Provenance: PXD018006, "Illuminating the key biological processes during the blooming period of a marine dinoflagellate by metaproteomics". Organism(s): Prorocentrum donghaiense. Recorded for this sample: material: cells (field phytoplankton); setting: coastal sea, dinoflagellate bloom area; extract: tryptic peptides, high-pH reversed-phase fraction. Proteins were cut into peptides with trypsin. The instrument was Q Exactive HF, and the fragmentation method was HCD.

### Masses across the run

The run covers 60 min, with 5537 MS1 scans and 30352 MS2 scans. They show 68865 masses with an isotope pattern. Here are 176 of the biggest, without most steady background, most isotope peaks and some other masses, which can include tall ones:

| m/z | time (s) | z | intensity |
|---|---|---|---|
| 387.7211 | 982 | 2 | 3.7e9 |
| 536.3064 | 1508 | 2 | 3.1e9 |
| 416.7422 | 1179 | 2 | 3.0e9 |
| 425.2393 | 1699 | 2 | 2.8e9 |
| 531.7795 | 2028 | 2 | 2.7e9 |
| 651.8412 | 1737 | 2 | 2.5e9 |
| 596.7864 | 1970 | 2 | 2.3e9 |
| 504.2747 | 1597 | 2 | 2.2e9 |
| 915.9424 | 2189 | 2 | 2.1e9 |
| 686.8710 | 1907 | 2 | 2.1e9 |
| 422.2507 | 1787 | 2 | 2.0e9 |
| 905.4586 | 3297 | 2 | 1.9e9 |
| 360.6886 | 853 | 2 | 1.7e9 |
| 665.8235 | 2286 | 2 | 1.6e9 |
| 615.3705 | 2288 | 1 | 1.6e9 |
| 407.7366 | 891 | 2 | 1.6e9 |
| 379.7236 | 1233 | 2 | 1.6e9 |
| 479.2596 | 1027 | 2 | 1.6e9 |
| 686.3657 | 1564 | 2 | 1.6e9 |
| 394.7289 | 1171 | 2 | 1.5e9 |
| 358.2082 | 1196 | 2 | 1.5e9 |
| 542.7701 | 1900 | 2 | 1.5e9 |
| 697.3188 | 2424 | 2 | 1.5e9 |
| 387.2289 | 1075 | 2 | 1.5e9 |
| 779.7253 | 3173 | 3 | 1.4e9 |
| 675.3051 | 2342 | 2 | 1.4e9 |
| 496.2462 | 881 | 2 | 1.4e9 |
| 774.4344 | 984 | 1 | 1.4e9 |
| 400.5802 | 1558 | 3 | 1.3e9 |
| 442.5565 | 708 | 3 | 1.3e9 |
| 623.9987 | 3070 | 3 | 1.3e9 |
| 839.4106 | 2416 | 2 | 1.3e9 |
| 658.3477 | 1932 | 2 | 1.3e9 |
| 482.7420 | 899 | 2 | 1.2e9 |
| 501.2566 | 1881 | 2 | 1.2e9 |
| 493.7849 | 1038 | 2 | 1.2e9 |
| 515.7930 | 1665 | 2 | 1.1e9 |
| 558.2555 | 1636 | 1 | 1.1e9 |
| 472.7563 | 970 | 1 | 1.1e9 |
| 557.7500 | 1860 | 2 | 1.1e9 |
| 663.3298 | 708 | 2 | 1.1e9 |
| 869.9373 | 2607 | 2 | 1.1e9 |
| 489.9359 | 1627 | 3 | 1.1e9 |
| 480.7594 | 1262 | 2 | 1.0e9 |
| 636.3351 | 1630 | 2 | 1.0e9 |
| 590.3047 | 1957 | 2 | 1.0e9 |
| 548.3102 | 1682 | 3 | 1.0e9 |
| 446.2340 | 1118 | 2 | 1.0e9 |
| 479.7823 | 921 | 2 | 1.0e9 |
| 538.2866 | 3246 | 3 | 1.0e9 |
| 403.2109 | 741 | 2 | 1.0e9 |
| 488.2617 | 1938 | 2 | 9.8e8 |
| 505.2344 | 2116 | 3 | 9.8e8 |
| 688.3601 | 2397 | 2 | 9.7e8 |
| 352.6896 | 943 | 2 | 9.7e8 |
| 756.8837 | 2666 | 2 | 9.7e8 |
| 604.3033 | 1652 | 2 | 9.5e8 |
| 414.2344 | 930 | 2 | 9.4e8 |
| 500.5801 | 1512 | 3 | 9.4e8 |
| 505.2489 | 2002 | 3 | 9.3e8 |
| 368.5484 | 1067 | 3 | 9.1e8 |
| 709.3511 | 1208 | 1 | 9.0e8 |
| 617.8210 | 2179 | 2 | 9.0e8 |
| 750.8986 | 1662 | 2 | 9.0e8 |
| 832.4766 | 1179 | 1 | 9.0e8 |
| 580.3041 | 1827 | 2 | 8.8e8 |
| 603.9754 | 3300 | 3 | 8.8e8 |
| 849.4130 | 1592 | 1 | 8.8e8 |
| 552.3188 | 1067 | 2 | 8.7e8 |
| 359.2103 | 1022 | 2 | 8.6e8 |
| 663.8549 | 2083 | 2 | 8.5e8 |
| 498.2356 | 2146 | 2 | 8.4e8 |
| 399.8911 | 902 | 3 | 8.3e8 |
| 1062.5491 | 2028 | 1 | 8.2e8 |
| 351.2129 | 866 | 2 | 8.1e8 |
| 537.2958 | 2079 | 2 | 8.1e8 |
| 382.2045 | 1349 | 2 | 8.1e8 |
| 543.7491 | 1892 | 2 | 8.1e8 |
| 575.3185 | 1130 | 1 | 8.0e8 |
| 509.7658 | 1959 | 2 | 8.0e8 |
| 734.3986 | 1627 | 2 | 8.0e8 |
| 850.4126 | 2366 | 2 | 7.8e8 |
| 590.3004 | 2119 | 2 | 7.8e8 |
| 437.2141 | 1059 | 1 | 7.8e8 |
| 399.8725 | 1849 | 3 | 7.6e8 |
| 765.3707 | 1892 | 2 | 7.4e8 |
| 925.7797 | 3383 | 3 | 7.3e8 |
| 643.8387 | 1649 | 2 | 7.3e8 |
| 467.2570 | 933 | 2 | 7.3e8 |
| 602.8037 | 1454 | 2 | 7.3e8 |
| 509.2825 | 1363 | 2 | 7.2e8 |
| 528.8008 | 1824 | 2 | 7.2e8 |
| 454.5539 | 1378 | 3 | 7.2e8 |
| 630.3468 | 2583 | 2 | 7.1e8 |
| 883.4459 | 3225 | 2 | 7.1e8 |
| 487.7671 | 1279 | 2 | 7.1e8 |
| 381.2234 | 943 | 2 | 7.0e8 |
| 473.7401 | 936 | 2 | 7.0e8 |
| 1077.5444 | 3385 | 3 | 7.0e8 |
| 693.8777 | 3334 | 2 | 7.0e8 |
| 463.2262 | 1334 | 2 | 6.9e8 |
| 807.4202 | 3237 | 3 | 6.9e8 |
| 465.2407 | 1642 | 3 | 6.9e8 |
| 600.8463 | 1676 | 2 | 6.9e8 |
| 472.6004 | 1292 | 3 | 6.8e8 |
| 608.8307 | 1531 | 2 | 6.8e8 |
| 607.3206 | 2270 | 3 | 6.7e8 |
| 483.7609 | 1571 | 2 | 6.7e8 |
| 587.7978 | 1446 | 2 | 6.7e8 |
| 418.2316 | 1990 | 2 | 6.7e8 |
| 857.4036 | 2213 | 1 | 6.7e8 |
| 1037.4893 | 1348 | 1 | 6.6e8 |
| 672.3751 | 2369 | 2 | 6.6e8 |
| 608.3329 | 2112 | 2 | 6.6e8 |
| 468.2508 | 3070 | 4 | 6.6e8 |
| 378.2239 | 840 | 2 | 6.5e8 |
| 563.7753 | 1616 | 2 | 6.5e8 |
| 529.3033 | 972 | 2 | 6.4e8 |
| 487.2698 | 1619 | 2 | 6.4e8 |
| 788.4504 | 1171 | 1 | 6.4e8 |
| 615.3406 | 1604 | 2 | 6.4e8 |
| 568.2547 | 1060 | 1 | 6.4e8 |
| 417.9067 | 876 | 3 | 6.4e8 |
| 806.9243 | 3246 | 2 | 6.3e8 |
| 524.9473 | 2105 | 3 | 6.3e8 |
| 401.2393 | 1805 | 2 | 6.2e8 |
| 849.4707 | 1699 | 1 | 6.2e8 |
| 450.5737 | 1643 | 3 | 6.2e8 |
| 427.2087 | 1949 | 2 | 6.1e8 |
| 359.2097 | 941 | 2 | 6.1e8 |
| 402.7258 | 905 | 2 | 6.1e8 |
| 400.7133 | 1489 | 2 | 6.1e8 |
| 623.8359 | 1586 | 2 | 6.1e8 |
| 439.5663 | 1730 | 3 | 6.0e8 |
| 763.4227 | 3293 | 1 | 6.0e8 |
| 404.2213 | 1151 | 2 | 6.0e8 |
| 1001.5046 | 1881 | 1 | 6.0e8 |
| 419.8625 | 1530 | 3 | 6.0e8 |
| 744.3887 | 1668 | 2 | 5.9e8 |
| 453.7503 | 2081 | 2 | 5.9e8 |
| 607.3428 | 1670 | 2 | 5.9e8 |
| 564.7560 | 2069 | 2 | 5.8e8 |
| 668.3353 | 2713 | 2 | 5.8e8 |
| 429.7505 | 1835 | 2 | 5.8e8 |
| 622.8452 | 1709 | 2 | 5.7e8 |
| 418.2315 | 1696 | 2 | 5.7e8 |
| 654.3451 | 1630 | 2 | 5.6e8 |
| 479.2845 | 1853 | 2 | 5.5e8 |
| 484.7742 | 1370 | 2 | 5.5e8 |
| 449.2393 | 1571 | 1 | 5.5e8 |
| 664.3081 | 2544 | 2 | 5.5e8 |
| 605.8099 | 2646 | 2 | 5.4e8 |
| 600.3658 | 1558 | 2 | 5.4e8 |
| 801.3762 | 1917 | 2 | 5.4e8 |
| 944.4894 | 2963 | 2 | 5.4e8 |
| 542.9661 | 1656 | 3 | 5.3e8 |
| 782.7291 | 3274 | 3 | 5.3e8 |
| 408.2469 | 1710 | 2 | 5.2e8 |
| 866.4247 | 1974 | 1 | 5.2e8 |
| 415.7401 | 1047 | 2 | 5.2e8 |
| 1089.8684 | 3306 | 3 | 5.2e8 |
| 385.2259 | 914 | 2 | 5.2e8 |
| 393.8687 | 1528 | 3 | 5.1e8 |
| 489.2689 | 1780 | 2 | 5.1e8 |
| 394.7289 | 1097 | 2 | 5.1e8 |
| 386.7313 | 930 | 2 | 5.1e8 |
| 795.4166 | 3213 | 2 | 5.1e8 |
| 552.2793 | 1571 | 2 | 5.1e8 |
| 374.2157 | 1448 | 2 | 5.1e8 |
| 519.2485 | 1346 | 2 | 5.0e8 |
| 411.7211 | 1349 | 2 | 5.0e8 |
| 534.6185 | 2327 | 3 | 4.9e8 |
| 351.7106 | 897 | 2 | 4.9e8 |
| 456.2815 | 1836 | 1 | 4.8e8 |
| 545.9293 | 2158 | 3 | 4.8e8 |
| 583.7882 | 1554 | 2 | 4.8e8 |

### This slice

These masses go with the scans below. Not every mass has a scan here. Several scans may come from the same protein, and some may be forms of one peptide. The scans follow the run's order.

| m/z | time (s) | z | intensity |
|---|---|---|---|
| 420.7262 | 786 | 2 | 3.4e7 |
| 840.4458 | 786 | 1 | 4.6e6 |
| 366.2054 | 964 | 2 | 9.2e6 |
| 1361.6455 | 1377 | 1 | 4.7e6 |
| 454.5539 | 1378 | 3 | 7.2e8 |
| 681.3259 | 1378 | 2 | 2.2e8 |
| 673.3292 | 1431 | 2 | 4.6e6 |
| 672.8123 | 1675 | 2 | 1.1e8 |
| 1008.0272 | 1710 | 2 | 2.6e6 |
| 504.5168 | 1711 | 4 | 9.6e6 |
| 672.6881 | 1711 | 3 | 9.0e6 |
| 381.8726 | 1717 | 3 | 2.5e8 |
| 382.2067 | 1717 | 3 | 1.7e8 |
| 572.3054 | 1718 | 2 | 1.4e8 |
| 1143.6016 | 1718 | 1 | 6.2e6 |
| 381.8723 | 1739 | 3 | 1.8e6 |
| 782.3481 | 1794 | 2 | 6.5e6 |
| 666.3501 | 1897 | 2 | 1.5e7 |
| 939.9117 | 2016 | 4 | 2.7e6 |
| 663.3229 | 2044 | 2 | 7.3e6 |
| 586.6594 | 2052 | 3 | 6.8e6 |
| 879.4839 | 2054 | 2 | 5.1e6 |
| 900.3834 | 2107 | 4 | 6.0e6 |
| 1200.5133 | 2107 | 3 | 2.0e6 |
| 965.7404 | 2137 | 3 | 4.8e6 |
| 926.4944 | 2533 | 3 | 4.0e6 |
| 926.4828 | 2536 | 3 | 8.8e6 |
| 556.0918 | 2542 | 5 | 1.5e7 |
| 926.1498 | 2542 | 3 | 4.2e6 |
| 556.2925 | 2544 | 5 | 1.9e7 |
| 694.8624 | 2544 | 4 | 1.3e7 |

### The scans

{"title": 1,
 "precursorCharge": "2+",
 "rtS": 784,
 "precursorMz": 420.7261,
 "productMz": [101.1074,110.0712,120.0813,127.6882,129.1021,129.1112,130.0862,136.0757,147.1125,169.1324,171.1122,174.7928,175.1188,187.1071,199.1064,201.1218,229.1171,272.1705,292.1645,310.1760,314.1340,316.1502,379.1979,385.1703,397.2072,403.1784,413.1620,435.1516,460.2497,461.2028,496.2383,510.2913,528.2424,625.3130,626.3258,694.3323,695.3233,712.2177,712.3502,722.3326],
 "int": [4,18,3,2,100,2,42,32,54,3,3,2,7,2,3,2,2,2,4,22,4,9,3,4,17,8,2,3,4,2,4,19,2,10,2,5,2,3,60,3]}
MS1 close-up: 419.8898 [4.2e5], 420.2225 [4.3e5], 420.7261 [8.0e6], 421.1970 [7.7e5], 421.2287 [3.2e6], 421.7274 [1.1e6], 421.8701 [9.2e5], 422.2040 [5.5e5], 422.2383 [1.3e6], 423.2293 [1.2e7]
Labelled peaks:
147.11: y1 +K
310.18: y2 +Y
397.21: y3 +S
510.29: y4 +L
625.31: y5 +D
712.35: y6 +S
694.33: b6
129.10: y1-H2O
130.09: y1-NH3
292.16: y2-H2O
379.20: y3-H2O
695.32: y6-NH3
199.11: b2-NH3
314.13: b3-NH3
101.11: a1
201.12: int(LS)
229.12: int(DL)
316.15: int(SDL)
403.18: int(SDLS)
136.08: imm(Y)
Ranking:
* KSDLSYK (high)
Source protein: Calreticulin (PCOR1329_LOCUS6766, A0ABN9PZZ3, Prorocentrum cordatum)

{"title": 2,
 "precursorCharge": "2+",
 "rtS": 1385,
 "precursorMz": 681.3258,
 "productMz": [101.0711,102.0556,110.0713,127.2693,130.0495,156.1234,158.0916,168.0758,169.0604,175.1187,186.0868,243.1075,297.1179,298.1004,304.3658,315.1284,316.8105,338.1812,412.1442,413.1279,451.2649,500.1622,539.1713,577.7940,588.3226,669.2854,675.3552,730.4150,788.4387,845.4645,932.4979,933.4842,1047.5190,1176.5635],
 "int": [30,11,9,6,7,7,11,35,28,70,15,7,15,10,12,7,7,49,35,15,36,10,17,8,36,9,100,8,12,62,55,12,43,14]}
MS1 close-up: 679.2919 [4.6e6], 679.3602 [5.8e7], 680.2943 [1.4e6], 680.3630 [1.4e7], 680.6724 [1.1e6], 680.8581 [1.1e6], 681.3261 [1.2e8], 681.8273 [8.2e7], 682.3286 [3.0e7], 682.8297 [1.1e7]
Labelled peaks:
175.12: y1 +R
338.18: y2 +Y
451.26: y3 +L
588.32: y4 +H
675.36: y5 +S
788.44: y6 +I
845.46: y7 +G
932.50: y8 +S
1047.52: y9 +D
1176.56: y10 +E
186.09: b2 +QG
315.13: b3 +E
168.08: b2-H2O
169.06: b2-NH3
297.12: b3-H2O
298.10: b3-NH3
412.14: b4-H2O
413.13: b4-NH3
500.16: b5-NH3
669.29: b7-H2O
101.07: a1
158.09: a2
102.06: imm(E)
110.07: imm(H)
Ranking:
* QGEDSGISHLYR (high)
Source protein: a variant or close relative of Calreticulin (PCOR1329_LOCUS6766, A0ABN9PZZ3, Prorocentrum cordatum)

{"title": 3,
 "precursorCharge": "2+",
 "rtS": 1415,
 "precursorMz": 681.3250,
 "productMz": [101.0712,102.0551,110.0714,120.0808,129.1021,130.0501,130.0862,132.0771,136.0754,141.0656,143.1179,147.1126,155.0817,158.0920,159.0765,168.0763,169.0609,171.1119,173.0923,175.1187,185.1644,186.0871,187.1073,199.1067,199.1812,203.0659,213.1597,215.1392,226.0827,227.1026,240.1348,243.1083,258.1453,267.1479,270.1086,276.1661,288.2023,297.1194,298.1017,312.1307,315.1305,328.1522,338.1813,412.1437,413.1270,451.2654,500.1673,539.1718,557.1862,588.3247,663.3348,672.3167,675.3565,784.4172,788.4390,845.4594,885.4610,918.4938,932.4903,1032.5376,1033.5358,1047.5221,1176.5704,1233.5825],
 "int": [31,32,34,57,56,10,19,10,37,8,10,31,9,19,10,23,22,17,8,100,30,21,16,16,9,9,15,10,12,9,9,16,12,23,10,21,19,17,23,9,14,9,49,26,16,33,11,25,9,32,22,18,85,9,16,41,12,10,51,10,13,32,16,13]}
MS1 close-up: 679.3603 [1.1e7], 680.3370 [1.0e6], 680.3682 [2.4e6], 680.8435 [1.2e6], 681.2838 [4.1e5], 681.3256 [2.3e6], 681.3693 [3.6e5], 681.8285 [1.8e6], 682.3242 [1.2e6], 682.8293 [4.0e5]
The same precursor as scan 2. The peaks in common include that scan's y3, y4, y5, y6, y7, y8, y9 and y10.
Labelled peaks:
175.12: y1 +R
338.18: y2 +Y
451.27: y3 +L
588.32: y4 +H
675.36: y5 +S
788.44: y6 +I
845.46: y7 +G
932.49: y8 +S
1047.52: y9 +D
1176.57: y10 +E
1233.58: y11 +G
186.09: b2 +QG
315.13: b3 +E
168.08: b2-H2O
169.06: b2-NH3
297.12: b3-H2O
298.10: b3-NH3
412.14: b4-H2O
413.13: b4-NH3
557.19: b6-NH3
101.07: a1
158.09: a2
672.32: precursor-H2O++
143.12: int(GI-CO)
171.11: int(GI)
203.07: int(DS)
240.13: int(SGI-H2O)
258.15: int(SGI)
102.06: imm(E)
110.07: imm(H)
136.08: imm(Y)
Ranking:
* QGEDSGISHLYR (high)
Source protein: a variant or close relative of Calreticulin (PCOR1329_LOCUS6766, A0ABN9PZZ3, Prorocentrum cordatum)

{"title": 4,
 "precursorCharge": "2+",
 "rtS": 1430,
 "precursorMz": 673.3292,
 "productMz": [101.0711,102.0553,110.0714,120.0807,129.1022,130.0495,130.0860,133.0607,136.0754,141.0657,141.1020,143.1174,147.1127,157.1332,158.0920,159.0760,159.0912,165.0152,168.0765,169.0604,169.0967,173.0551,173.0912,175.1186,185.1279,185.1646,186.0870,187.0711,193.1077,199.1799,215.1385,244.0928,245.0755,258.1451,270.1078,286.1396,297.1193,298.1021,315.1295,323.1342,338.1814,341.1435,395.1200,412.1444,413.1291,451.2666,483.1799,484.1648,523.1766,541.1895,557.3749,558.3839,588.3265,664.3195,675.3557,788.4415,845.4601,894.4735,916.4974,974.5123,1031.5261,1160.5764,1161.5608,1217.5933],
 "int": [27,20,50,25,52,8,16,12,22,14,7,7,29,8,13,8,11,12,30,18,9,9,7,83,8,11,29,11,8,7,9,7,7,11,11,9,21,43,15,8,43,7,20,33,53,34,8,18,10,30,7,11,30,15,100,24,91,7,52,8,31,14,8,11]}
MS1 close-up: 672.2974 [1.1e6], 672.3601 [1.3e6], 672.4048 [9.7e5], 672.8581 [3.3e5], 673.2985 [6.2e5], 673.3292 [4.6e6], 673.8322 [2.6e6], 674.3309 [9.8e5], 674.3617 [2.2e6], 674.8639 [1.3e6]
Labelled peaks:
175.12: y1 +R
338.18: y2 +Y
451.27: y3 +L
588.33: y4 +H
675.36: y5 +S
788.44: y6 +I
845.46: y7 +G
916.50: y8 +A
1031.53: y9 +D
1160.58: y10 +E
1217.59: y11 +G
186.09: b2 +QG
315.13: b3 +E
168.08: b2-H2O
169.06: b2-NH3
297.12: b3-H2O
298.10: b3-NH3
412.14: b4-H2O
413.13: b4-NH3
483.18: b5-H2O
484.16: b5-NH3
541.19: b6-NH3
101.07: a1
158.09: a2
664.32: precursor-H2O++
159.08: int(GE-CO)
187.07: int(GE)
244.09: int(DAG)
245.08: int(ED)
258.15: int(GIS)
102.06: imm(E)
110.07: imm(H)
136.08: imm(Y)
Ranking:
* QGEDAGISHLYR (high)
Source protein: Calreticulin (PCOR1329_LOCUS6766, A0ABN9PZZ3, Prorocentrum cordatum)

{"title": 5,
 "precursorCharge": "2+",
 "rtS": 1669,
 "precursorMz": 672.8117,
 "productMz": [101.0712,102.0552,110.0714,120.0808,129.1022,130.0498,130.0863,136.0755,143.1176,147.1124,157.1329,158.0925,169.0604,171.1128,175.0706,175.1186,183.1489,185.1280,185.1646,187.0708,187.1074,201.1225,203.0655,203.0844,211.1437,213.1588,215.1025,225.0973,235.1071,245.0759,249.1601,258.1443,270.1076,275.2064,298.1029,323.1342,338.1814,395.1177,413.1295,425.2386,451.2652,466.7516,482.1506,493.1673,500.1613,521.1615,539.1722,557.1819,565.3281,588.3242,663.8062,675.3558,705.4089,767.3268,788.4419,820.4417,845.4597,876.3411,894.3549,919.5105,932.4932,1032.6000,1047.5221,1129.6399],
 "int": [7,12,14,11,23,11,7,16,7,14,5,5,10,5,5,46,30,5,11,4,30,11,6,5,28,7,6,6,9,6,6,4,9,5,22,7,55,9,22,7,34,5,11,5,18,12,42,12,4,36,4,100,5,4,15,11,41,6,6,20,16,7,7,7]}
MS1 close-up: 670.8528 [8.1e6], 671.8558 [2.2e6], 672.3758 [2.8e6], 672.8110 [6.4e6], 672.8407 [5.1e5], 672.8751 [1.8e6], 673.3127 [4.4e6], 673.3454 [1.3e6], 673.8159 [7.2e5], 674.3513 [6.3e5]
Relative to scan 3, this peptide measures about 17.03 Da lighter. Shared peaks include that scan's y2, y3, y4, y5, y6, y7, y8 and y9. Shifted by that mass: scan 3's b2 to 169.06, b3 to 298.10.
Labelled peaks:
175.12: y1 +R
338.18: y2 +Y
451.27: y3 +L
588.32: y4 +H
675.36: y5 +S
788.44: y6 +I
845.46: y7 +G
932.49: y8 +S
466.75: y8++
1047.52: y9 +D
169.06: b2 +[-17.0265]-QG
298.10: b3 +E
413.13: b4 +D
500.16: b5 +S
557.18: b6 +G
894.35: b9 +ISH
158.09: y1-NH3
395.12: b4-H2O
482.15: b5-H2O
539.17: b6-H2O
876.34: b9-H2O
270.11: a3
663.81: precursor-H2O++
143.12: int(GI-CO)
171.11: int(GI)
175.07: int(DS-CO)
187.07: int(GE)
201.12: int(IS)
203.07: int(DS)
225.10: int(SH)
245.08: int(ED)
258.14: int(SGI)
101.07: imm(Q)
102.06: imm(E)
110.07: imm(H)
136.08: imm(Y)
Ranking:
* [-17.0265]-QGEDSGISHLYR (high)
Source protein: a variant or close relative of Calreticulin (PCOR1329_LOCUS6766, A0ABN9PZZ3, Prorocentrum cordatum)

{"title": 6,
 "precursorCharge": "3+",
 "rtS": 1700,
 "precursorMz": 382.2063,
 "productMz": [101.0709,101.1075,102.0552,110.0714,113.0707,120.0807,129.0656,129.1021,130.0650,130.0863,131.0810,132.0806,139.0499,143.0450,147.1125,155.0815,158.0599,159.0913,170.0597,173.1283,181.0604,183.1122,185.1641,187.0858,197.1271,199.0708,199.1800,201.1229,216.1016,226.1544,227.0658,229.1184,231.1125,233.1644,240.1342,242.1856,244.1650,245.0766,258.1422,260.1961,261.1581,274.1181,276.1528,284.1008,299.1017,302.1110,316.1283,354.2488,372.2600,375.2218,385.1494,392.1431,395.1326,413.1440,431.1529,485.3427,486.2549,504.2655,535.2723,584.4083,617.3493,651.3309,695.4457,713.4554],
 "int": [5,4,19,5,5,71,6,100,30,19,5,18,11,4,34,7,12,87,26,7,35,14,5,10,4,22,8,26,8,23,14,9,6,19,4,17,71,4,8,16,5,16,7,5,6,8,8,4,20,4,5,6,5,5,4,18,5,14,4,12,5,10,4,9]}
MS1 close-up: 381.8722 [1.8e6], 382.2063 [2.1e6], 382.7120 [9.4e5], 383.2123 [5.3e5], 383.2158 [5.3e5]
Labelled peaks:
147.11: y1 +K
244.17: y2 +P
372.26: y3 +K
485.34: y4 +L
584.41: y5 +V
713.46: y6 +E
245.08: b2 +ED
431.15: b3 +W
129.10: y1-H2O
130.09: y1-NH3
226.15: y2-H2O
354.25: y3-H2O
695.45: y6-H2O
227.07: b2-H2O
413.14: b3-H2O
102.06: a1
101.11: imm(K)
159.09: imm(W)
Ranking:
* EDWEVLKPK at M+1 (high)
Source protein: Calreticulin (PCOR1329_LOCUS6766, A0ABN9PZZ3, Prorocentrum cordatum)

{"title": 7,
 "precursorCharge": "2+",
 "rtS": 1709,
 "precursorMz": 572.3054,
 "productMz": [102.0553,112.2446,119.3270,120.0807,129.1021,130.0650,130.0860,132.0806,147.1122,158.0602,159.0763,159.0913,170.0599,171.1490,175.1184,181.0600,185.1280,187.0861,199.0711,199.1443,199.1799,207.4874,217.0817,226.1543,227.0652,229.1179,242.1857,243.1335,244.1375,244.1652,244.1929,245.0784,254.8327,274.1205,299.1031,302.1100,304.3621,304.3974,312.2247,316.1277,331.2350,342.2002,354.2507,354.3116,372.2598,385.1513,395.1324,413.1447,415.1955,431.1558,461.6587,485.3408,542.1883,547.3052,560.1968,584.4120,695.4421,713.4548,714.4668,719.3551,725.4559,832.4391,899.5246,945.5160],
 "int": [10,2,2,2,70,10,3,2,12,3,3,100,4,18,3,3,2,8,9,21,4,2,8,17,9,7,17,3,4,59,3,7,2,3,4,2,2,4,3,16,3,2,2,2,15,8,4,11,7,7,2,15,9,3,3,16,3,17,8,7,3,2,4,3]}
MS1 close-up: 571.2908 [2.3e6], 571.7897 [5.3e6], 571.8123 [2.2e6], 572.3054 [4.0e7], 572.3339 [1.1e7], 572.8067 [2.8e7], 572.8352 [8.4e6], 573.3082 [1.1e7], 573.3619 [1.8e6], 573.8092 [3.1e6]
Labelled peaks:
147.11: y1 +K
244.17: y2 +P
372.26: y3 +K
485.34: y4 +L
584.41: y5 +V
713.45: y6 +E
899.52: y7 +W
245.08: b2 +ED
431.16: b3 +W
560.20: b4 +E
129.10: y1-H2O
130.09: y1-NH3
226.15: y2-H2O
354.25: y3-H2O
695.44: y6-H2O
227.07: b2-H2O
413.14: b3-H2O
542.19: b4-H2O
102.06: a1
217.08: a2
229.12: int(EV)
242.19: int(LK)
316.13: int(WE)
342.20: int(EVL)
415.20: int(WEV)
159.09: imm(W)
Ranking:
* EDWEVLKPK (high)
Source protein: Calreticulin (PCOR1329_LOCUS6766, A0ABN9PZZ3, Prorocentrum cordatum)

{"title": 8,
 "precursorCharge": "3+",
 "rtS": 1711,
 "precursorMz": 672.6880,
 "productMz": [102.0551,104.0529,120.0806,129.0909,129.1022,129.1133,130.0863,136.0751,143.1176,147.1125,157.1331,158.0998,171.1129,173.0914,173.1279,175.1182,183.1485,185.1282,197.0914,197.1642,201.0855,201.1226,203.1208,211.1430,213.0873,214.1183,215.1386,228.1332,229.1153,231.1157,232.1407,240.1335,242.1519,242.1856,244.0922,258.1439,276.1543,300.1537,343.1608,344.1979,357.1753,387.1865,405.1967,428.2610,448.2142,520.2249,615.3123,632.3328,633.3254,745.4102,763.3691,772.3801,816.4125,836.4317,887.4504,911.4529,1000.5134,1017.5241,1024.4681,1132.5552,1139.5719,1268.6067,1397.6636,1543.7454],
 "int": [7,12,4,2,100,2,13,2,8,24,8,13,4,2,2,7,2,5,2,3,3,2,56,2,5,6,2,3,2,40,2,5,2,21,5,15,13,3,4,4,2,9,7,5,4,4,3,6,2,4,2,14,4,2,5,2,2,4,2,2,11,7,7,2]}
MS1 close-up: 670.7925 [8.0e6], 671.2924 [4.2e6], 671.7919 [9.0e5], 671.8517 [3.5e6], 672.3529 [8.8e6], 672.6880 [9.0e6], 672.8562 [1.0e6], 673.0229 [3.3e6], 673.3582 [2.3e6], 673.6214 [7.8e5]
Labelled peaks:
147.11: y1 +K
276.15: y2 +E
405.20: y3 +E
520.22: y4 +D
1017.52: y8
1543.75: y13
772.38: y13++
836.43: y14++ +K
231.12: b2 +MV
344.20: b3 +L
129.10: y1-H2O
130.09: y1-NH3
258.14: y2-H2O
387.19: y3-H2O
763.37: y13-H2O++
203.12: a2
173.13: int(TV-CO)
201.12: int(TV)
213.09: int(PD)
229.12: int(VE)
242.19: int(LK)
102.06: imm(E)
104.05: imm(M)
129.11: imm(R)
Ranking:
* MVLKPDNTVRVEIDEEK at M+1 (high)
Source protein: Calreticulin (PCOR1329_LOCUS6766, A0ABN9PZZ3, Prorocentrum cordatum)

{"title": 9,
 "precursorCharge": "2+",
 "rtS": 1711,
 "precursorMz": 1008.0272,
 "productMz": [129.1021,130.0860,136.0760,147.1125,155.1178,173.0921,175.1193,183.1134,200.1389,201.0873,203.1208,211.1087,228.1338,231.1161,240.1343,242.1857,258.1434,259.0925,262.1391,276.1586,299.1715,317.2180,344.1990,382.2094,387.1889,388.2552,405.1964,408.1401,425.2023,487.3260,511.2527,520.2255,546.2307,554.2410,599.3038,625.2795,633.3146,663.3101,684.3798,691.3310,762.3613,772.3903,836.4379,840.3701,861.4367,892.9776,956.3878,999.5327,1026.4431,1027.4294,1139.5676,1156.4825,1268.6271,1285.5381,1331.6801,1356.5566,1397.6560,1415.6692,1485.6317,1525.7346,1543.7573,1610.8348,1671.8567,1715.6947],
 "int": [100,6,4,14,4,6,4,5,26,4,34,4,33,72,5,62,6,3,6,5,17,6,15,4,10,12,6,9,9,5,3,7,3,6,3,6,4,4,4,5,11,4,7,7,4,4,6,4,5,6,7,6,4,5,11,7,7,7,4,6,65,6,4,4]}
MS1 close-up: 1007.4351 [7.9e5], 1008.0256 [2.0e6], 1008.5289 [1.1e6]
Labelled peaks:
147.11: y1 +K
276.16: y2 +E
405.20: y3 +E
520.23: y4 +D
633.31: y5 +I
762.36: y6 +E
861.44: y7 +V
1331.68: y11
1543.76: y13 +PD
772.39: y13++
1671.86: y14 +K
836.44: y14++
892.98: y15++ +L
231.12: b2 +MV
344.20: b3 +L
684.38: b6 +KPD
1610.83: b14
129.10: y1-H2O
130.09: y1-NH3
258.14: y2-H2O
387.19: y3-H2O
1525.73: y13-H2O
203.12: a2
999.53: precursor-NH3++
242.19: int(LK)
259.09: int(EE)
Ranking:
* MVLKPDNTVRVEIDEEK (high)
Source protein: Calreticulin (PCOR1329_LOCUS6766, A0ABN9PZZ3, Prorocentrum cordatum)

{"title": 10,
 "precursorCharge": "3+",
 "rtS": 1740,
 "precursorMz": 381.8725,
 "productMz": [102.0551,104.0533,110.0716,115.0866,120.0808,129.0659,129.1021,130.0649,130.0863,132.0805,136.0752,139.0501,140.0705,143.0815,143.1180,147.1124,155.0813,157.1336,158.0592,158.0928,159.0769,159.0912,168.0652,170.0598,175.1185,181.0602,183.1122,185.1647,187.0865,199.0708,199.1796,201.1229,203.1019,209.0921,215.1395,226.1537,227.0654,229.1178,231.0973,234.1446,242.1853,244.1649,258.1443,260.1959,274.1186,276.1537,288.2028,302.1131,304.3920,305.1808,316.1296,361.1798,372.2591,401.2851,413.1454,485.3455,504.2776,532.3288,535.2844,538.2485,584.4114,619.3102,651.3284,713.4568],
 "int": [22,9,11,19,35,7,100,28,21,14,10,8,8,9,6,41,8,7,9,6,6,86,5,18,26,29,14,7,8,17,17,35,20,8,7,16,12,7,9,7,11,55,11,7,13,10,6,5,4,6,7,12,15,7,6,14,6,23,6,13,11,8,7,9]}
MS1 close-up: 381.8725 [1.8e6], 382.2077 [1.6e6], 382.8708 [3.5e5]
Same neutral mass as scan 7, at another charge. Recurring here: scan 7's y1, y2, y3, y4, y5 and y6.
Labelled peaks:
147.11: y1 +K
244.16: y2 +P
372.26: y3 +K
485.35: y4 +L
584.41: y5 +V
713.46: y6 +E
129.10: y1-H2O
130.09: y1-NH3
226.15: y2-H2O
227.07: b2-H2O
413.15: b3-H2O
102.06: a1
159.09: imm(W)
Ranking:
* EDWEVLKPK (high)
Source protein: Calreticulin (PCOR1329_LOCUS6766, A0ABN9PZZ3, Prorocentrum cordatum)

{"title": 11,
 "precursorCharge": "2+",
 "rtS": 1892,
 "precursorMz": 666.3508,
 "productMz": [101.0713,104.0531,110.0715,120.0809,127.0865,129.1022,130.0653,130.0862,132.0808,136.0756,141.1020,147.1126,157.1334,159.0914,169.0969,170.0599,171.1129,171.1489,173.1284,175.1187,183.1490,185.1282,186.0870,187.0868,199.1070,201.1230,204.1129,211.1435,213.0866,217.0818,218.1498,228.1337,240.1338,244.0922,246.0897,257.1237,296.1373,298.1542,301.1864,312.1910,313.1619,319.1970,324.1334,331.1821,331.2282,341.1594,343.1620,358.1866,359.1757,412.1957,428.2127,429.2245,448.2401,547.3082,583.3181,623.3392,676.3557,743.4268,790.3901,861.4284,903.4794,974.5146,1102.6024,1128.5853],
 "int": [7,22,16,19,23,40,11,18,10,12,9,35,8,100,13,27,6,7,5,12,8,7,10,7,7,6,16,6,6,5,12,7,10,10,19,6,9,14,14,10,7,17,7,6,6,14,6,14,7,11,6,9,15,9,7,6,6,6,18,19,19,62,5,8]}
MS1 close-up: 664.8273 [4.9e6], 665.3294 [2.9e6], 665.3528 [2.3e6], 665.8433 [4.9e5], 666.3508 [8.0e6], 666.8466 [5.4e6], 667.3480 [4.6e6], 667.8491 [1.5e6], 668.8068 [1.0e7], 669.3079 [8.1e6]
Labelled peaks:
147.11: y1 +K
218.15: y2 +A
319.20: y3 +T
448.24: y4 +E
547.31: y5 +V
676.36: y6 +E
790.39: y7 +N
903.48: y8 +L
974.51: y9 +A
358.19: b2 +WK[+43.0058]
429.22: b3 +A
129.10: y1-H2O
130.09: y1-NH3
201.12: y2-NH3
301.19: y3-H2O
1128.59: y10-NH3
341.16: b2-NH3
412.20: b3-NH3
157.13: int(AL-CO)
185.13: int(AL)
228.13: int(LN)
244.09: int(NE)
343.16: int(NEV)
428.21: int(ALNE)
159.09: imm(W)
Ranking:
* WK[+43.0058]ALNEVETAK (medium)
* [+43.0058]-WKALNEVETAK (very low)
The peaks do not settle the modification site.
Source protein: Calreticulin (PCOR1329_LOCUS6766, A0ABN9PZZ3, Prorocentrum cordatum)

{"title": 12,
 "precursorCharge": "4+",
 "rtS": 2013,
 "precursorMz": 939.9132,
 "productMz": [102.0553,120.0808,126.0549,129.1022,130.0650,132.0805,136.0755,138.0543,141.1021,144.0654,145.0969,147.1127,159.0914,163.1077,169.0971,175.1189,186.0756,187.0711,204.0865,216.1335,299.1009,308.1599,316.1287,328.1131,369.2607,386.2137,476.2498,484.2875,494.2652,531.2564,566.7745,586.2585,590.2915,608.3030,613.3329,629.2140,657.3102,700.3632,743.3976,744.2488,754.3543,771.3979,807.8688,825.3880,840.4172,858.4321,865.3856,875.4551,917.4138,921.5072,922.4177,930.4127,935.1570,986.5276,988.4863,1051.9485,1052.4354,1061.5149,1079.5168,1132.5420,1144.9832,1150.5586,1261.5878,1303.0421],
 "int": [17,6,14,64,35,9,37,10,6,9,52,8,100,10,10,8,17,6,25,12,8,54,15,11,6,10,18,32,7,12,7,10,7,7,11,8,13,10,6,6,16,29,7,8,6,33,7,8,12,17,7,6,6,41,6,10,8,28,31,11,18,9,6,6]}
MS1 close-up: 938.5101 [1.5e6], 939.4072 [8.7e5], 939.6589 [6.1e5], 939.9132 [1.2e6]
Labelled peaks:
147.11: y1 +K
494.27: y4 +P[+15.9949]AY
608.30: y5 +N
1079.52: y9
1150.56: y10 +A
369.26: b3 +RIV
484.29: b4 +D
613.33: b5 +E
700.36: b6 +S
771.40: b7 +A
858.43: b8 +S
986.53: b9 +K
807.87: b14++
865.39: b15++ +D
1051.95: b18++ +EED
1144.98: b20++ +GE
129.10: y1-H2O
476.25: y4-H2O
1061.51: y9-H2O
531.26: y9-H2O++
1132.54: y10-H2O
566.77: y10-H2O++
1261.59: y11-H2O
840.42: b8-H2O
141.10: int(AP-CO)
169.10: int(AP)
187.07: int(GE)
216.13: int(SK)
316.13: int(EW)
328.11: int(PDD)
744.25: int(PDDWDD)
102.06: imm(E)
136.08: imm(Y)
159.09: imm(W)
Ranking:
* RIVDESASKPDDWDDEEDGEWEAPMKDNP[+15.9949]AYK at M+3 (fairly high)
Source protein: Calreticulin (PCOR1329_LOCUS6766, A0ABN9PZZ3, Prorocentrum cordatum)

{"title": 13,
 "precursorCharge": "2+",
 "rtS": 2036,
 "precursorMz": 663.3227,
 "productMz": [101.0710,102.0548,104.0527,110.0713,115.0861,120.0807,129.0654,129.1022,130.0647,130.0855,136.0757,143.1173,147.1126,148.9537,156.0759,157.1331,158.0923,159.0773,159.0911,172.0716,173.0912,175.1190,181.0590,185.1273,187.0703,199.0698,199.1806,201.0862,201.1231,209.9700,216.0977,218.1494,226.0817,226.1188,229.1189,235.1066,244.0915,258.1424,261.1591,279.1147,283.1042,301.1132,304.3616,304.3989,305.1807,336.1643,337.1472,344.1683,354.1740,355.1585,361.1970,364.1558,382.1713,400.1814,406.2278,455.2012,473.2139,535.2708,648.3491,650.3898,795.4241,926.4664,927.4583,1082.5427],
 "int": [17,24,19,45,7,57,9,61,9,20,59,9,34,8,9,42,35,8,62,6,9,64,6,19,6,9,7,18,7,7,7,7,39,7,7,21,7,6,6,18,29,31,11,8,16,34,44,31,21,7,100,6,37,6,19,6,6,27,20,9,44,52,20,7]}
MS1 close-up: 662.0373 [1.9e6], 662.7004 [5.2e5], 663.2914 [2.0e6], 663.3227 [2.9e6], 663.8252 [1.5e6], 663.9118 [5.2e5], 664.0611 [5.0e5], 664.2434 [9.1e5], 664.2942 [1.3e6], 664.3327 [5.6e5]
Labelled peaks:
147.11: y1 +K
218.15: y2 +A
305.18: y3 +S
406.23: y4 +T
535.27: y5 +E
648.35: y6 +I
795.42: y7 +F
926.47: y8 +M
1082.54: y10 +GV
244.09: b2 +EN
301.11: b3 +G
400.18: b4 +V
129.10: y1-H2O
130.09: y1-NH3
201.12: y2-NH3
226.08: b2-H2O
283.10: b3-H2O
382.17: b4-H2O
102.05: a1
216.10: a2
104.05: imm(M)
120.08: imm(F)
Ranking:
* ENGVMFIETSAK (high)
Source protein: Uncharacterized protein (PCOR1329_LOCUS39044, A0ABN9TH65, Prorocentrum cordatum)

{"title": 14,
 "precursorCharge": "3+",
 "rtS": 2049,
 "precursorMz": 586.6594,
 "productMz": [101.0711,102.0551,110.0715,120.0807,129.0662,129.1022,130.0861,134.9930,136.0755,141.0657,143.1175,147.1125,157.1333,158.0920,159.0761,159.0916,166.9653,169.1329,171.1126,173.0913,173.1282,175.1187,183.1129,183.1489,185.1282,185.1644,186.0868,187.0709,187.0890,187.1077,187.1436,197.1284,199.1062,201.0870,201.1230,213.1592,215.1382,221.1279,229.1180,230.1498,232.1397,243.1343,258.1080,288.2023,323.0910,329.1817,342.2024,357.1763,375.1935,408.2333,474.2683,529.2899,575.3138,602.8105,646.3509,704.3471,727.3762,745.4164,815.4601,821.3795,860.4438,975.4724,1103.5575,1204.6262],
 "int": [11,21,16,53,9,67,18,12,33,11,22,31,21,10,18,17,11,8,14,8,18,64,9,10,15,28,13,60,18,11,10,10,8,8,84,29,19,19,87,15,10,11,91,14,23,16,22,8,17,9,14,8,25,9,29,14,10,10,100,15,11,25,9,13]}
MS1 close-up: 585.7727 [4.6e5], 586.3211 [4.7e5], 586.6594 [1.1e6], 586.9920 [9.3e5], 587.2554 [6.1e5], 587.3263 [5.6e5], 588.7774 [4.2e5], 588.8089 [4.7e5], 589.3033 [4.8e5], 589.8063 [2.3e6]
Labelled peaks:
175.12: y1 +R
375.19: y3 +AE
474.27: y4 +V
575.31: y5 +T
646.35: y6 +A
745.42: y7 +V
860.44: y8 +D
975.47: y9 +D
1103.56: y10 +K
1204.63: y11 +T
602.81: y11++
229.12: b2 +VE
342.20: b3 +I
158.09: y1-NH3
201.12: a2
102.06: imm(E)
Ranking:
* VEIVITKDDVATVAER (high)
Source protein: Uncharacterized protein (PCOR1329_LOCUS19955, A0ABN9RE82, Prorocentrum cordatum)

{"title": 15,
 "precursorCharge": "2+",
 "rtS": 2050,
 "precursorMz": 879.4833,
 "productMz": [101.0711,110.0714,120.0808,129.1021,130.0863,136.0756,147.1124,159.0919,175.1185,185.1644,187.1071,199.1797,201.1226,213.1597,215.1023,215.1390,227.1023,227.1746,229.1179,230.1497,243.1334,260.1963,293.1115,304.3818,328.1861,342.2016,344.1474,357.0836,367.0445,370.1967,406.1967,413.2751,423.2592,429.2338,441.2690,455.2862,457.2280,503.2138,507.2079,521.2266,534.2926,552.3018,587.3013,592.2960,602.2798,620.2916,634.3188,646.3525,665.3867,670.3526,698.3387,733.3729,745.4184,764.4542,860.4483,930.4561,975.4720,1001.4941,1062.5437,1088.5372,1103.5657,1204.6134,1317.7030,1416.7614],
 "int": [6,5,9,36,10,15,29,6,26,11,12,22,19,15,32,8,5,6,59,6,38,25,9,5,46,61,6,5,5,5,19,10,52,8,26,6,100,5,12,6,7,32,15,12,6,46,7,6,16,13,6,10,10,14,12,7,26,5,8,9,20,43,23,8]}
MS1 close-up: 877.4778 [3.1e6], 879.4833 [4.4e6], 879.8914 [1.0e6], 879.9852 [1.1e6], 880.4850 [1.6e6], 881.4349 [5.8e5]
The same neutral mass as scan 14, in a different charge state and at about the same time. Recurring here: that scan's b3, y1, y6, y7, y8, y9, y10 and y11.
Labelled peaks:
175.12: y1 +R
646.35: y6
745.42: y7 +V
860.45: y8 +D
975.47: y9 +D
1103.57: y10 +K
1204.61: y11 +T
1317.70: y12 +I
1416.76: y13 +V
229.12: b2 +VE
342.20: b3 +I
441.27: b4 +V
423.26: b4-H2O
201.12: a2
413.28: a4
455.29: int(EIVI)
Ranking:
* VEIVITKDDVATVAER (high)
Source protein: Uncharacterized protein (PCOR1329_LOCUS19955, A0ABN9RE82, Prorocentrum cordatum)

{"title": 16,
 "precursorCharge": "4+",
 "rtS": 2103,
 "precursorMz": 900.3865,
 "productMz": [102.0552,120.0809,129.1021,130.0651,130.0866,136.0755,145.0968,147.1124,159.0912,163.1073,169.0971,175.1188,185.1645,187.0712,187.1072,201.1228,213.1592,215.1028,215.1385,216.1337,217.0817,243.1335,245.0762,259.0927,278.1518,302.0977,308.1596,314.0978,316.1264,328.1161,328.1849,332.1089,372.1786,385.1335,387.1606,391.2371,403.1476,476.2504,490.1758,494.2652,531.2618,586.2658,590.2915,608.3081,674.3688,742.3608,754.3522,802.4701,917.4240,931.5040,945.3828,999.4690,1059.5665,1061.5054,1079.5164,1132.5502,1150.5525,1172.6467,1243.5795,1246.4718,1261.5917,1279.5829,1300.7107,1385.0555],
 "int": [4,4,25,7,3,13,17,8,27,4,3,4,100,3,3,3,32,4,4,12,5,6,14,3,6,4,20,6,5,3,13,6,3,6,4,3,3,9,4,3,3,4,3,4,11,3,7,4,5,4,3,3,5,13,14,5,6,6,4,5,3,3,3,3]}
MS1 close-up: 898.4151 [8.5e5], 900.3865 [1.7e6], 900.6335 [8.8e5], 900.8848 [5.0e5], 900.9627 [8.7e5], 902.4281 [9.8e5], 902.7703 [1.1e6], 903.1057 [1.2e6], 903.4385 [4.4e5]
Labelled peaks:
147.11: y1 +K
494.27: y4 +P[+15.9949]AY
608.31: y5 +N
1079.52: y9
1150.55: y10 +A
1279.58: y11 +E
213.16: b2 +IV
328.18: b3 +D
129.10: y1-H2O
130.09: y1-NH3
476.25: y4-H2O
1061.51: y9-H2O
531.26: y9-H2O++
1132.55: y10-H2O
1261.59: y11-H2O
185.16: a2
169.10: int(AP)
187.07: int(GE)
187.11: int(VD-CO)
215.10: int(VD)
216.13: int(SK)
217.08: int(ES)
245.08: int(DE)
259.09: int(EE)
302.10: int(EDG)
314.10: int(DES-H2O)
316.13: int(EW)
332.11: int(DES)
403.15: int(DESA)
586.27: int(PMKDN)
102.06: imm(E)
136.08: imm(Y)
159.09: imm(W)
Ranking:
* IVDESASKPDDWDDEEDGEWEAPMKDNP[+15.9949]AYK at M+1 (medium)
* IVDESASKPDDWDDEEDGEWEAPM[+15.9949]KDNPAYK at M+1 (very low)
The peaks do not settle the modification site.
Source protein: Calreticulin (PCOR1329_LOCUS6766, A0ABN9PZZ3, Prorocentrum cordatum)

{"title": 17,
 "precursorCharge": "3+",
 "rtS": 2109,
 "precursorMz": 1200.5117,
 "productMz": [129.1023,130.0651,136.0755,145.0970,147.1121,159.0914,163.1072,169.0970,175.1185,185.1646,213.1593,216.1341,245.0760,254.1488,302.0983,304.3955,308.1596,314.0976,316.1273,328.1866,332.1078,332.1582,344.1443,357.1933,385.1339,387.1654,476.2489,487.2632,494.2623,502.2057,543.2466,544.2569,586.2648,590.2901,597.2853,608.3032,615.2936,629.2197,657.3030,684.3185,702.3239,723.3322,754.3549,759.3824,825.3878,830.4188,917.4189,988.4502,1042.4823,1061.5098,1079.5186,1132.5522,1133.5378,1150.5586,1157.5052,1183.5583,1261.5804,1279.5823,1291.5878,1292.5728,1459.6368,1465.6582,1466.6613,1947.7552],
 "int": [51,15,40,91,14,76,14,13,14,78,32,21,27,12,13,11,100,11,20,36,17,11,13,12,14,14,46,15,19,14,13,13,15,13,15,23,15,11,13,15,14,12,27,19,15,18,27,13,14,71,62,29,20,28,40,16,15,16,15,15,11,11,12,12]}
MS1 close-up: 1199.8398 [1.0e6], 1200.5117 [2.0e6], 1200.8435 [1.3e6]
Labelled peaks:
147.11: y1 +K
494.26: y4 +P[+15.9949]AY
608.30: y5 +N
723.33: y6 +D
1079.52: y9 +PMK
1150.56: y10 +A
1279.58: y11 +E
1465.66: y12 +W
213.16: b2 +IV
328.19: b3 +D
544.26: b5 +ES
615.29: b6 +A
702.32: b7 +S
830.42: b8 +K
129.10: y1-H2O
476.25: y4-H2O
1061.51: y9-H2O
1132.55: y10-H2O
1133.54: y10-NH3
1261.58: y11-H2O
597.29: b6-H2O
684.32: b7-H2O
185.16: a2
169.10: int(AP)
216.13: int(SK)
245.08: int(DE)
302.10: int(EDG)
314.10: int(DES-H2O)
316.13: int(EW)
332.11: int(DES)
344.14: int(VDE)
357.19: int(PMK)
387.17: int(WEA)
586.26: int(PMKDN)
629.22: int(PDDWD)
136.08: imm(Y)
159.09: imm(W)
1466.66: y12 M+1
Ranking:
* IVDESASKPDDWDDEEDGEWEAPMKDNP[+15.9949]AYK at M+2 (fairly high)
Source protein: Calreticulin (PCOR1329_LOCUS6766, A0ABN9PZZ3, Prorocentrum cordatum)

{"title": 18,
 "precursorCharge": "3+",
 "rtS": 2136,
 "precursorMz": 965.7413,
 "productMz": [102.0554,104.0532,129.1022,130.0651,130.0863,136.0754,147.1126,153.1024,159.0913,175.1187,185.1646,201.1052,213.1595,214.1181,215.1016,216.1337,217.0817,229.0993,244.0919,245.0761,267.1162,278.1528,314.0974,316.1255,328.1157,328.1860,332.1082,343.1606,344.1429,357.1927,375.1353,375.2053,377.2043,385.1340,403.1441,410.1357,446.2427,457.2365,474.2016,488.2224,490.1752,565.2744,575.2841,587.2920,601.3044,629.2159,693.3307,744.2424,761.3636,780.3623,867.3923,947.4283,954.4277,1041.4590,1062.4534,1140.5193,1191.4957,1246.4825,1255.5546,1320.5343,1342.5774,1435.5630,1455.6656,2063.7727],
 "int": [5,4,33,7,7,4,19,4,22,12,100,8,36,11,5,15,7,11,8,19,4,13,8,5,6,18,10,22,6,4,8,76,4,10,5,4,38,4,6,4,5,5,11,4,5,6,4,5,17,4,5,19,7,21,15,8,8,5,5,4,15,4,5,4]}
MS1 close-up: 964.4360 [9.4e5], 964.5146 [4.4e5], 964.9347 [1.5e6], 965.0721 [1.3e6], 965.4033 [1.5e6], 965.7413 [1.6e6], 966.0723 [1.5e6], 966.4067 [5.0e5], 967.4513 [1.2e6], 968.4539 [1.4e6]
Labelled peaks:
147.11: y1 +K
278.15: y2 +M
375.21: y3 +P
446.24: y4 +A
575.28: y5 +E
761.36: y6 +W
947.43: y8 +GE
1062.45: y9 +D
1191.50: y10 +E
1320.53: y11 +E
1435.56: y12 +D
2063.77: y17
213.16: b2 +IV
328.19: b3 +D
129.10: y1-H2O
130.09: y1-NH3
357.19: y3-H2O
185.16: a2
201.11: int(PM-CO)
215.10: int(VD)
216.13: int(SK)
217.08: int(ES)
229.10: int(PM)
245.08: int(DE)
314.10: int(DES-H2O)
328.12: int(PDD)
332.11: int(DES)
344.14: int(VDE)
403.14: int(DESA)
629.22: int(PDDWD)
744.24: int(PDDWDD)
102.06: imm(E)
104.05: imm(M)
159.09: imm(W)
Ranking:
* IVDESASKPDDWDDEEDGEWEAPMK at M+2 (high)
Source protein: Calreticulin (PCOR1329_LOCUS6766, A0ABN9PZZ3, Prorocentrum cordatum)

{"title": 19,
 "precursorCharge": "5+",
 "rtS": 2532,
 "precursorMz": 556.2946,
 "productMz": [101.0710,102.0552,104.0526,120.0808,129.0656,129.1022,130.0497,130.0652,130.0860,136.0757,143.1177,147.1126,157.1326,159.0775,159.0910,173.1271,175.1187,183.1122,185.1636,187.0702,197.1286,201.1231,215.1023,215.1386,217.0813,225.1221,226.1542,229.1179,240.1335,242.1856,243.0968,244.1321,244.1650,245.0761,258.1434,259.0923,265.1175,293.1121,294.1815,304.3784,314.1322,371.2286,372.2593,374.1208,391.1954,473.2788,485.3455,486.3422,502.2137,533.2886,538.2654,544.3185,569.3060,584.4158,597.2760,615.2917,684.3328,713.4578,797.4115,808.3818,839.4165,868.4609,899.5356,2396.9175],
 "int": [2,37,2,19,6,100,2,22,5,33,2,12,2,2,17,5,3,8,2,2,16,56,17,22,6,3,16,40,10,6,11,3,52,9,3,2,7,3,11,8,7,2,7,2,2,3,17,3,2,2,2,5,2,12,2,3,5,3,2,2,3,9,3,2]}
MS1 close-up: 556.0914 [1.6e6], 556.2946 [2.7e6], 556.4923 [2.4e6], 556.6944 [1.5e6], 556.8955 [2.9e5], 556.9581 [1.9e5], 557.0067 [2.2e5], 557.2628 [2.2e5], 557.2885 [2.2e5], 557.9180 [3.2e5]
Labelled peaks:
147.11: y1 +K
244.17: y2 +P
372.26: y3 +K
485.35: y4 +L
584.42: y5 +V
713.46: y6 +E
899.54: y7 +W
229.12: b2 +VE
129.10: y1-H2O
130.09: y1-NH3
226.15: y2-H2O
201.12: a2
240.13: int(GSI-H2O)
258.14: int(GSI)
371.23: int(EKI)
374.12: int(DEE)
502.21: int(DEEK)
102.06: imm(E)
136.08: imm(Y)
159.09: imm(W)
Ranking:
* VEIDEEKIYEGSIKEDWEVLKPK at M+1 (fairly high)
Source protein: Calreticulin (PCOR1329_LOCUS6766, A0ABN9PZZ3, Prorocentrum cordatum)

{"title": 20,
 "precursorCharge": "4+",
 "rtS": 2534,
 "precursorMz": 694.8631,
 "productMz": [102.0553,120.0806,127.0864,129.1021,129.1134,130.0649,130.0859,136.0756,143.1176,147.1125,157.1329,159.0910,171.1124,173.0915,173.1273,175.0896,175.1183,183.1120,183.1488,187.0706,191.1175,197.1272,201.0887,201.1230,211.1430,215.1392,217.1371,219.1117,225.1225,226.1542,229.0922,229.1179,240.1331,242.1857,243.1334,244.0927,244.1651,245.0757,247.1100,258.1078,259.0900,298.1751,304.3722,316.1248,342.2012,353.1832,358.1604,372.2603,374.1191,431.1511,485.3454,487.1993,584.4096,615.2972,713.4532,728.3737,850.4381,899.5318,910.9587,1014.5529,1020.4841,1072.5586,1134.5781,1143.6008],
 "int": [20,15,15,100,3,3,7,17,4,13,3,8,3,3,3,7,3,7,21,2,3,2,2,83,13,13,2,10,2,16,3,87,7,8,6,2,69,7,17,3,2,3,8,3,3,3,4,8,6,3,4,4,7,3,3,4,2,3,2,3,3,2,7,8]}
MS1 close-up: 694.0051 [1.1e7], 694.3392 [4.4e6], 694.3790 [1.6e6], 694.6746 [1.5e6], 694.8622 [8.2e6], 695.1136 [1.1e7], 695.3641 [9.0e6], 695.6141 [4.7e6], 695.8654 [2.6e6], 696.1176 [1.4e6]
Against scan 7, the neutral mass is about 1632.83 Da heavier. The peaks in common include scan 7's y1, y2, y3, y4, y5, y6 and y7.
Labelled peaks:
147.11: y1 +K
244.17: y2 +P
372.26: y3 +K
485.35: y4 +L
584.41: y5 +V
713.45: y6 +E
899.53: y7 +W
1014.55: y8 +D
1143.60: y9 +E
229.12: b2 +VE
342.20: b3 +I
129.10: y1-H2O
130.09: y1-NH3
226.15: y2-H2O
201.12: a2
187.07: int(EG)
215.14: int(EI-CO)
225.12: int(EI-H2O)
242.19: int(KI)
243.13: int(EI)
245.08: int(DE)
259.09: int(EE)
358.16: int(EID)
374.12: int(DEE)
487.20: int(EIDE)
102.06: imm(E)
136.08: imm(Y)
159.09: imm(W)
Ranking:
* VEIDEEKIYEGSIKEDWEVLKPK (high)
Source protein: Calreticulin (PCOR1329_LOCUS6766, A0ABN9PZZ3, Prorocentrum cordatum)

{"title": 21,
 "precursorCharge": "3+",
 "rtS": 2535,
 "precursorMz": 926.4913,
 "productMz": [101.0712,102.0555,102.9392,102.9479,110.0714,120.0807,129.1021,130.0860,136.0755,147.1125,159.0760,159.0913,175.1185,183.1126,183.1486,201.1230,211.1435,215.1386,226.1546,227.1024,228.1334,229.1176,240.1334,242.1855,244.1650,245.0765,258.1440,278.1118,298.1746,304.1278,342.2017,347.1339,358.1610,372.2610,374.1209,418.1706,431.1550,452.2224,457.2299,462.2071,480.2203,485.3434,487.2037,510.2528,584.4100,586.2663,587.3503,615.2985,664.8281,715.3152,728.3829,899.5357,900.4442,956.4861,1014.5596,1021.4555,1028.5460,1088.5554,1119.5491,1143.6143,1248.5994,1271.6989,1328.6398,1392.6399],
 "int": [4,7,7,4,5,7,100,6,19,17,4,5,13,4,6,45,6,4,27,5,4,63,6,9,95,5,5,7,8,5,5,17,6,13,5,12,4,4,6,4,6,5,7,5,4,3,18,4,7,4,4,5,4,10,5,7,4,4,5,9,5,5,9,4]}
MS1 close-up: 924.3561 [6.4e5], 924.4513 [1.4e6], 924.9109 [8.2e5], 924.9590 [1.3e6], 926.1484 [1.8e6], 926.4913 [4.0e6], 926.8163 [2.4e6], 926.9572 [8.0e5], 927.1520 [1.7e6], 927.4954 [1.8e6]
Labelled peaks:
147.11: y1 +K
244.17: y2 +P
372.26: y3 +K
485.34: y4 +L
584.41: y5 +V
899.54: y7 +WE
1014.56: y8 +D
1143.61: y9 +E
1271.70: y10 +K
229.12: b2 +VE
342.20: b3 +I
457.23: b4 +D
586.27: b5 +E
715.32: b6 +E
956.49: b8 +KI
1119.55: b9 +Y
1248.60: b10 +E
1392.64: b12 +GS
129.10: y1-H2O
130.09: y1-NH3
226.15: y2-H2O
201.12: a2
240.13: int(EK-H2O)
242.19: int(KI)
245.08: int(DE)
258.14: int(EK)
358.16: int(EID)
374.12: int(DEE)
431.16: int(EDW)
487.20: int(EIDE)
102.06: imm(E)
136.08: imm(Y)
159.09: imm(W)
Ranking:
* VEIDEEKIYEGSIKEDWEVLKPK at M+1 (fairly high)
Source protein: Calreticulin (PCOR1329_LOCUS6766, A0ABN9PZZ3, Prorocentrum cordatum)

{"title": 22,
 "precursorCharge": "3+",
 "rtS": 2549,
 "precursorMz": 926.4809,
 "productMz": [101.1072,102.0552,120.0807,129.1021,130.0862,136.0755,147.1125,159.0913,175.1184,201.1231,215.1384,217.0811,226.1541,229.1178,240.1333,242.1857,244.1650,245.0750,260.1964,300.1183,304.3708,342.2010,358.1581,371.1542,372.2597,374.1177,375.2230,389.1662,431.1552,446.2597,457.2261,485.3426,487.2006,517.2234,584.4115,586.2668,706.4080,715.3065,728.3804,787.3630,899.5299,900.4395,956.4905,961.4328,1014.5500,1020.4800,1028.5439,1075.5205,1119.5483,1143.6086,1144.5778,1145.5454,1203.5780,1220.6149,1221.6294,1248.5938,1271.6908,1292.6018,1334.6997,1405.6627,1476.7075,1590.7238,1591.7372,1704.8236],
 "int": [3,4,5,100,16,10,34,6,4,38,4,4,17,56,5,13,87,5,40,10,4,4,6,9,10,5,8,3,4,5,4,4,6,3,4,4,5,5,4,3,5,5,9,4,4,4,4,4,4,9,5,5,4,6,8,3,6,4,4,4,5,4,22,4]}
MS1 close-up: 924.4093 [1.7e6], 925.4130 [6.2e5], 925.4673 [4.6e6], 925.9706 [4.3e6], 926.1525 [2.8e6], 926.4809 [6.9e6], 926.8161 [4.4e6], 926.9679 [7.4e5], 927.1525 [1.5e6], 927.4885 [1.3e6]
Labelled peaks:
147.11: y1 +K
244.17: y2 +P
372.26: y3 +K
485.34: y4 +L
584.41: y5 +V
899.53: y7 +WE
1014.55: y8 +D
1143.61: y9 +E
1271.69: y10 +K
229.12: b2 +VE
342.20: b3 +I
457.23: b4 +D
586.27: b5 +E
715.31: b6 +E
956.49: b8 +KI
1119.55: b9 +Y
1248.59: b10 +E
129.10: y1-H2O
130.09: y1-NH3
226.15: y2-H2O
201.12: a2
217.08: int(DE-CO)
242.19: int(KI)
245.08: int(DE)
358.16: int(EID)
374.12: int(DEE)
431.16: int(EDW)
487.20: int(EIDE)
101.11: imm(K)
102.06: imm(E)
136.08: imm(Y)
159.09: imm(W)
Ranking:
* VEIDEEKIYEGSIKEDWEVLKPK at M+1 (high)
Source protein: Calreticulin (PCOR1329_LOCUS6766, A0ABN9PZZ3, Prorocentrum cordatum)

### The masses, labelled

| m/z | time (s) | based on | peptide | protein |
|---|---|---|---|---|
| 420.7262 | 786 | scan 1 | KSDLSYK | Calreticulin (A0ABN9PZZ3) |
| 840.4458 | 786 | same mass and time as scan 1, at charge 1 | KSDLSYK | Calreticulin (A0ABN9PZZ3) |
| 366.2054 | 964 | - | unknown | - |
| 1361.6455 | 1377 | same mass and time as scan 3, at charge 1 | QGEDSGISHLYR | a variant or close relative of Calreticulin (A0ABN9PZZ3) |
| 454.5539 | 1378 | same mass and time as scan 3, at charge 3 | QGEDSGISHLYR | a variant or close relative of Calreticulin (A0ABN9PZZ3) |
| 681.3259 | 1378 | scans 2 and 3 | QGEDSGISHLYR | a variant or close relative of Calreticulin (A0ABN9PZZ3) |
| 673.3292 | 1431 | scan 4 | QGEDAGISHLYR | Calreticulin (A0ABN9PZZ3) |
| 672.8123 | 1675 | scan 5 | [-17.0265]-QGEDSGISHLYR | a variant or close relative of Calreticulin (A0ABN9PZZ3) |
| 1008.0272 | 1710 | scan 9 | MVLKPDNTVRVEIDEEK | Calreticulin (A0ABN9PZZ3) |
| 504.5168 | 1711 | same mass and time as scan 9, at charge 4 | MVLKPDNTVRVEIDEEK | Calreticulin (A0ABN9PZZ3) |
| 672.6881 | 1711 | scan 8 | MVLKPDNTVRVEIDEEK at M+1 | Calreticulin (A0ABN9PZZ3) |
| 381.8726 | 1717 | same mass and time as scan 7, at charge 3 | EDWEVLKPK | Calreticulin (A0ABN9PZZ3) |
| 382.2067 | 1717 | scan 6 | EDWEVLKPK at M+1 | Calreticulin (A0ABN9PZZ3) |
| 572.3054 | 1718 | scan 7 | EDWEVLKPK | Calreticulin (A0ABN9PZZ3) |
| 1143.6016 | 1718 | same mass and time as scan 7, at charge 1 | EDWEVLKPK | Calreticulin (A0ABN9PZZ3) |
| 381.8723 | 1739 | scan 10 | EDWEVLKPK | Calreticulin (A0ABN9PZZ3) |
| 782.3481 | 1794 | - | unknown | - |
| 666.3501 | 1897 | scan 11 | WK[+43.0058]ALNEVETAK (site uncertain) | Calreticulin (A0ABN9PZZ3) |
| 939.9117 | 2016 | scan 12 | RIVDESASKPDDWDDEEDGEWEAPMKDNP[+15.9949]AYK at M+3 | Calreticulin (A0ABN9PZZ3) |
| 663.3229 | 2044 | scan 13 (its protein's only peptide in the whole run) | ENGVMFIETSAK | Uncharacterized protein (A0ABN9TH65) (rests on one peptide) |
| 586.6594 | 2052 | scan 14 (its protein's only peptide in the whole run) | VEIVITKDDVATVAER | Uncharacterized protein (A0ABN9RE82) (rests on one peptide) |
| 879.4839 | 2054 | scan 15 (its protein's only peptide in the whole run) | VEIVITKDDVATVAER | Uncharacterized protein (A0ABN9RE82) (rests on one peptide) |
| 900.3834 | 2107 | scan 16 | IVDESASKPDDWDDEEDGEWEAPMKDNP[+15.9949]AYK at M+1 (site uncertain) | Calreticulin (A0ABN9PZZ3) |
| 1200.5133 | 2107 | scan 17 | IVDESASKPDDWDDEEDGEWEAPMKDNP[+15.9949]AYK at M+2 | Calreticulin (A0ABN9PZZ3) |
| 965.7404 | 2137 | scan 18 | IVDESASKPDDWDDEEDGEWEAPMK at M+2 | Calreticulin (A0ABN9PZZ3) |
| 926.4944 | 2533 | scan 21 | VEIDEEKIYEGSIKEDWEVLKPK at M+1 | Calreticulin (A0ABN9PZZ3) |
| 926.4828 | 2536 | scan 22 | VEIDEEKIYEGSIKEDWEVLKPK at M+1 | Calreticulin (A0ABN9PZZ3) |
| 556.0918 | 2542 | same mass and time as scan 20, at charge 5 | VEIDEEKIYEGSIKEDWEVLKPK | Calreticulin (A0ABN9PZZ3) |
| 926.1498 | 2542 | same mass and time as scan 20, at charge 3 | VEIDEEKIYEGSIKEDWEVLKPK | Calreticulin (A0ABN9PZZ3) |
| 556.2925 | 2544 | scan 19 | VEIDEEKIYEGSIKEDWEVLKPK at M+1 | Calreticulin (A0ABN9PZZ3) |
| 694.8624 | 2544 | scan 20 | VEIDEEKIYEGSIKEDWEVLKPK | Calreticulin (A0ABN9PZZ3) |

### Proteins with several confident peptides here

- Scans 1, 2, 3, 4, 5, 6, 7, 8, 9, 10, 11, 12, 16, 17, 18, 19, 20, 21 and 22: 10 peptides of Calreticulin (PCOR1329_LOCUS6766, A0ABN9PZZ3, Prorocentrum cordatum) or of its close relatives.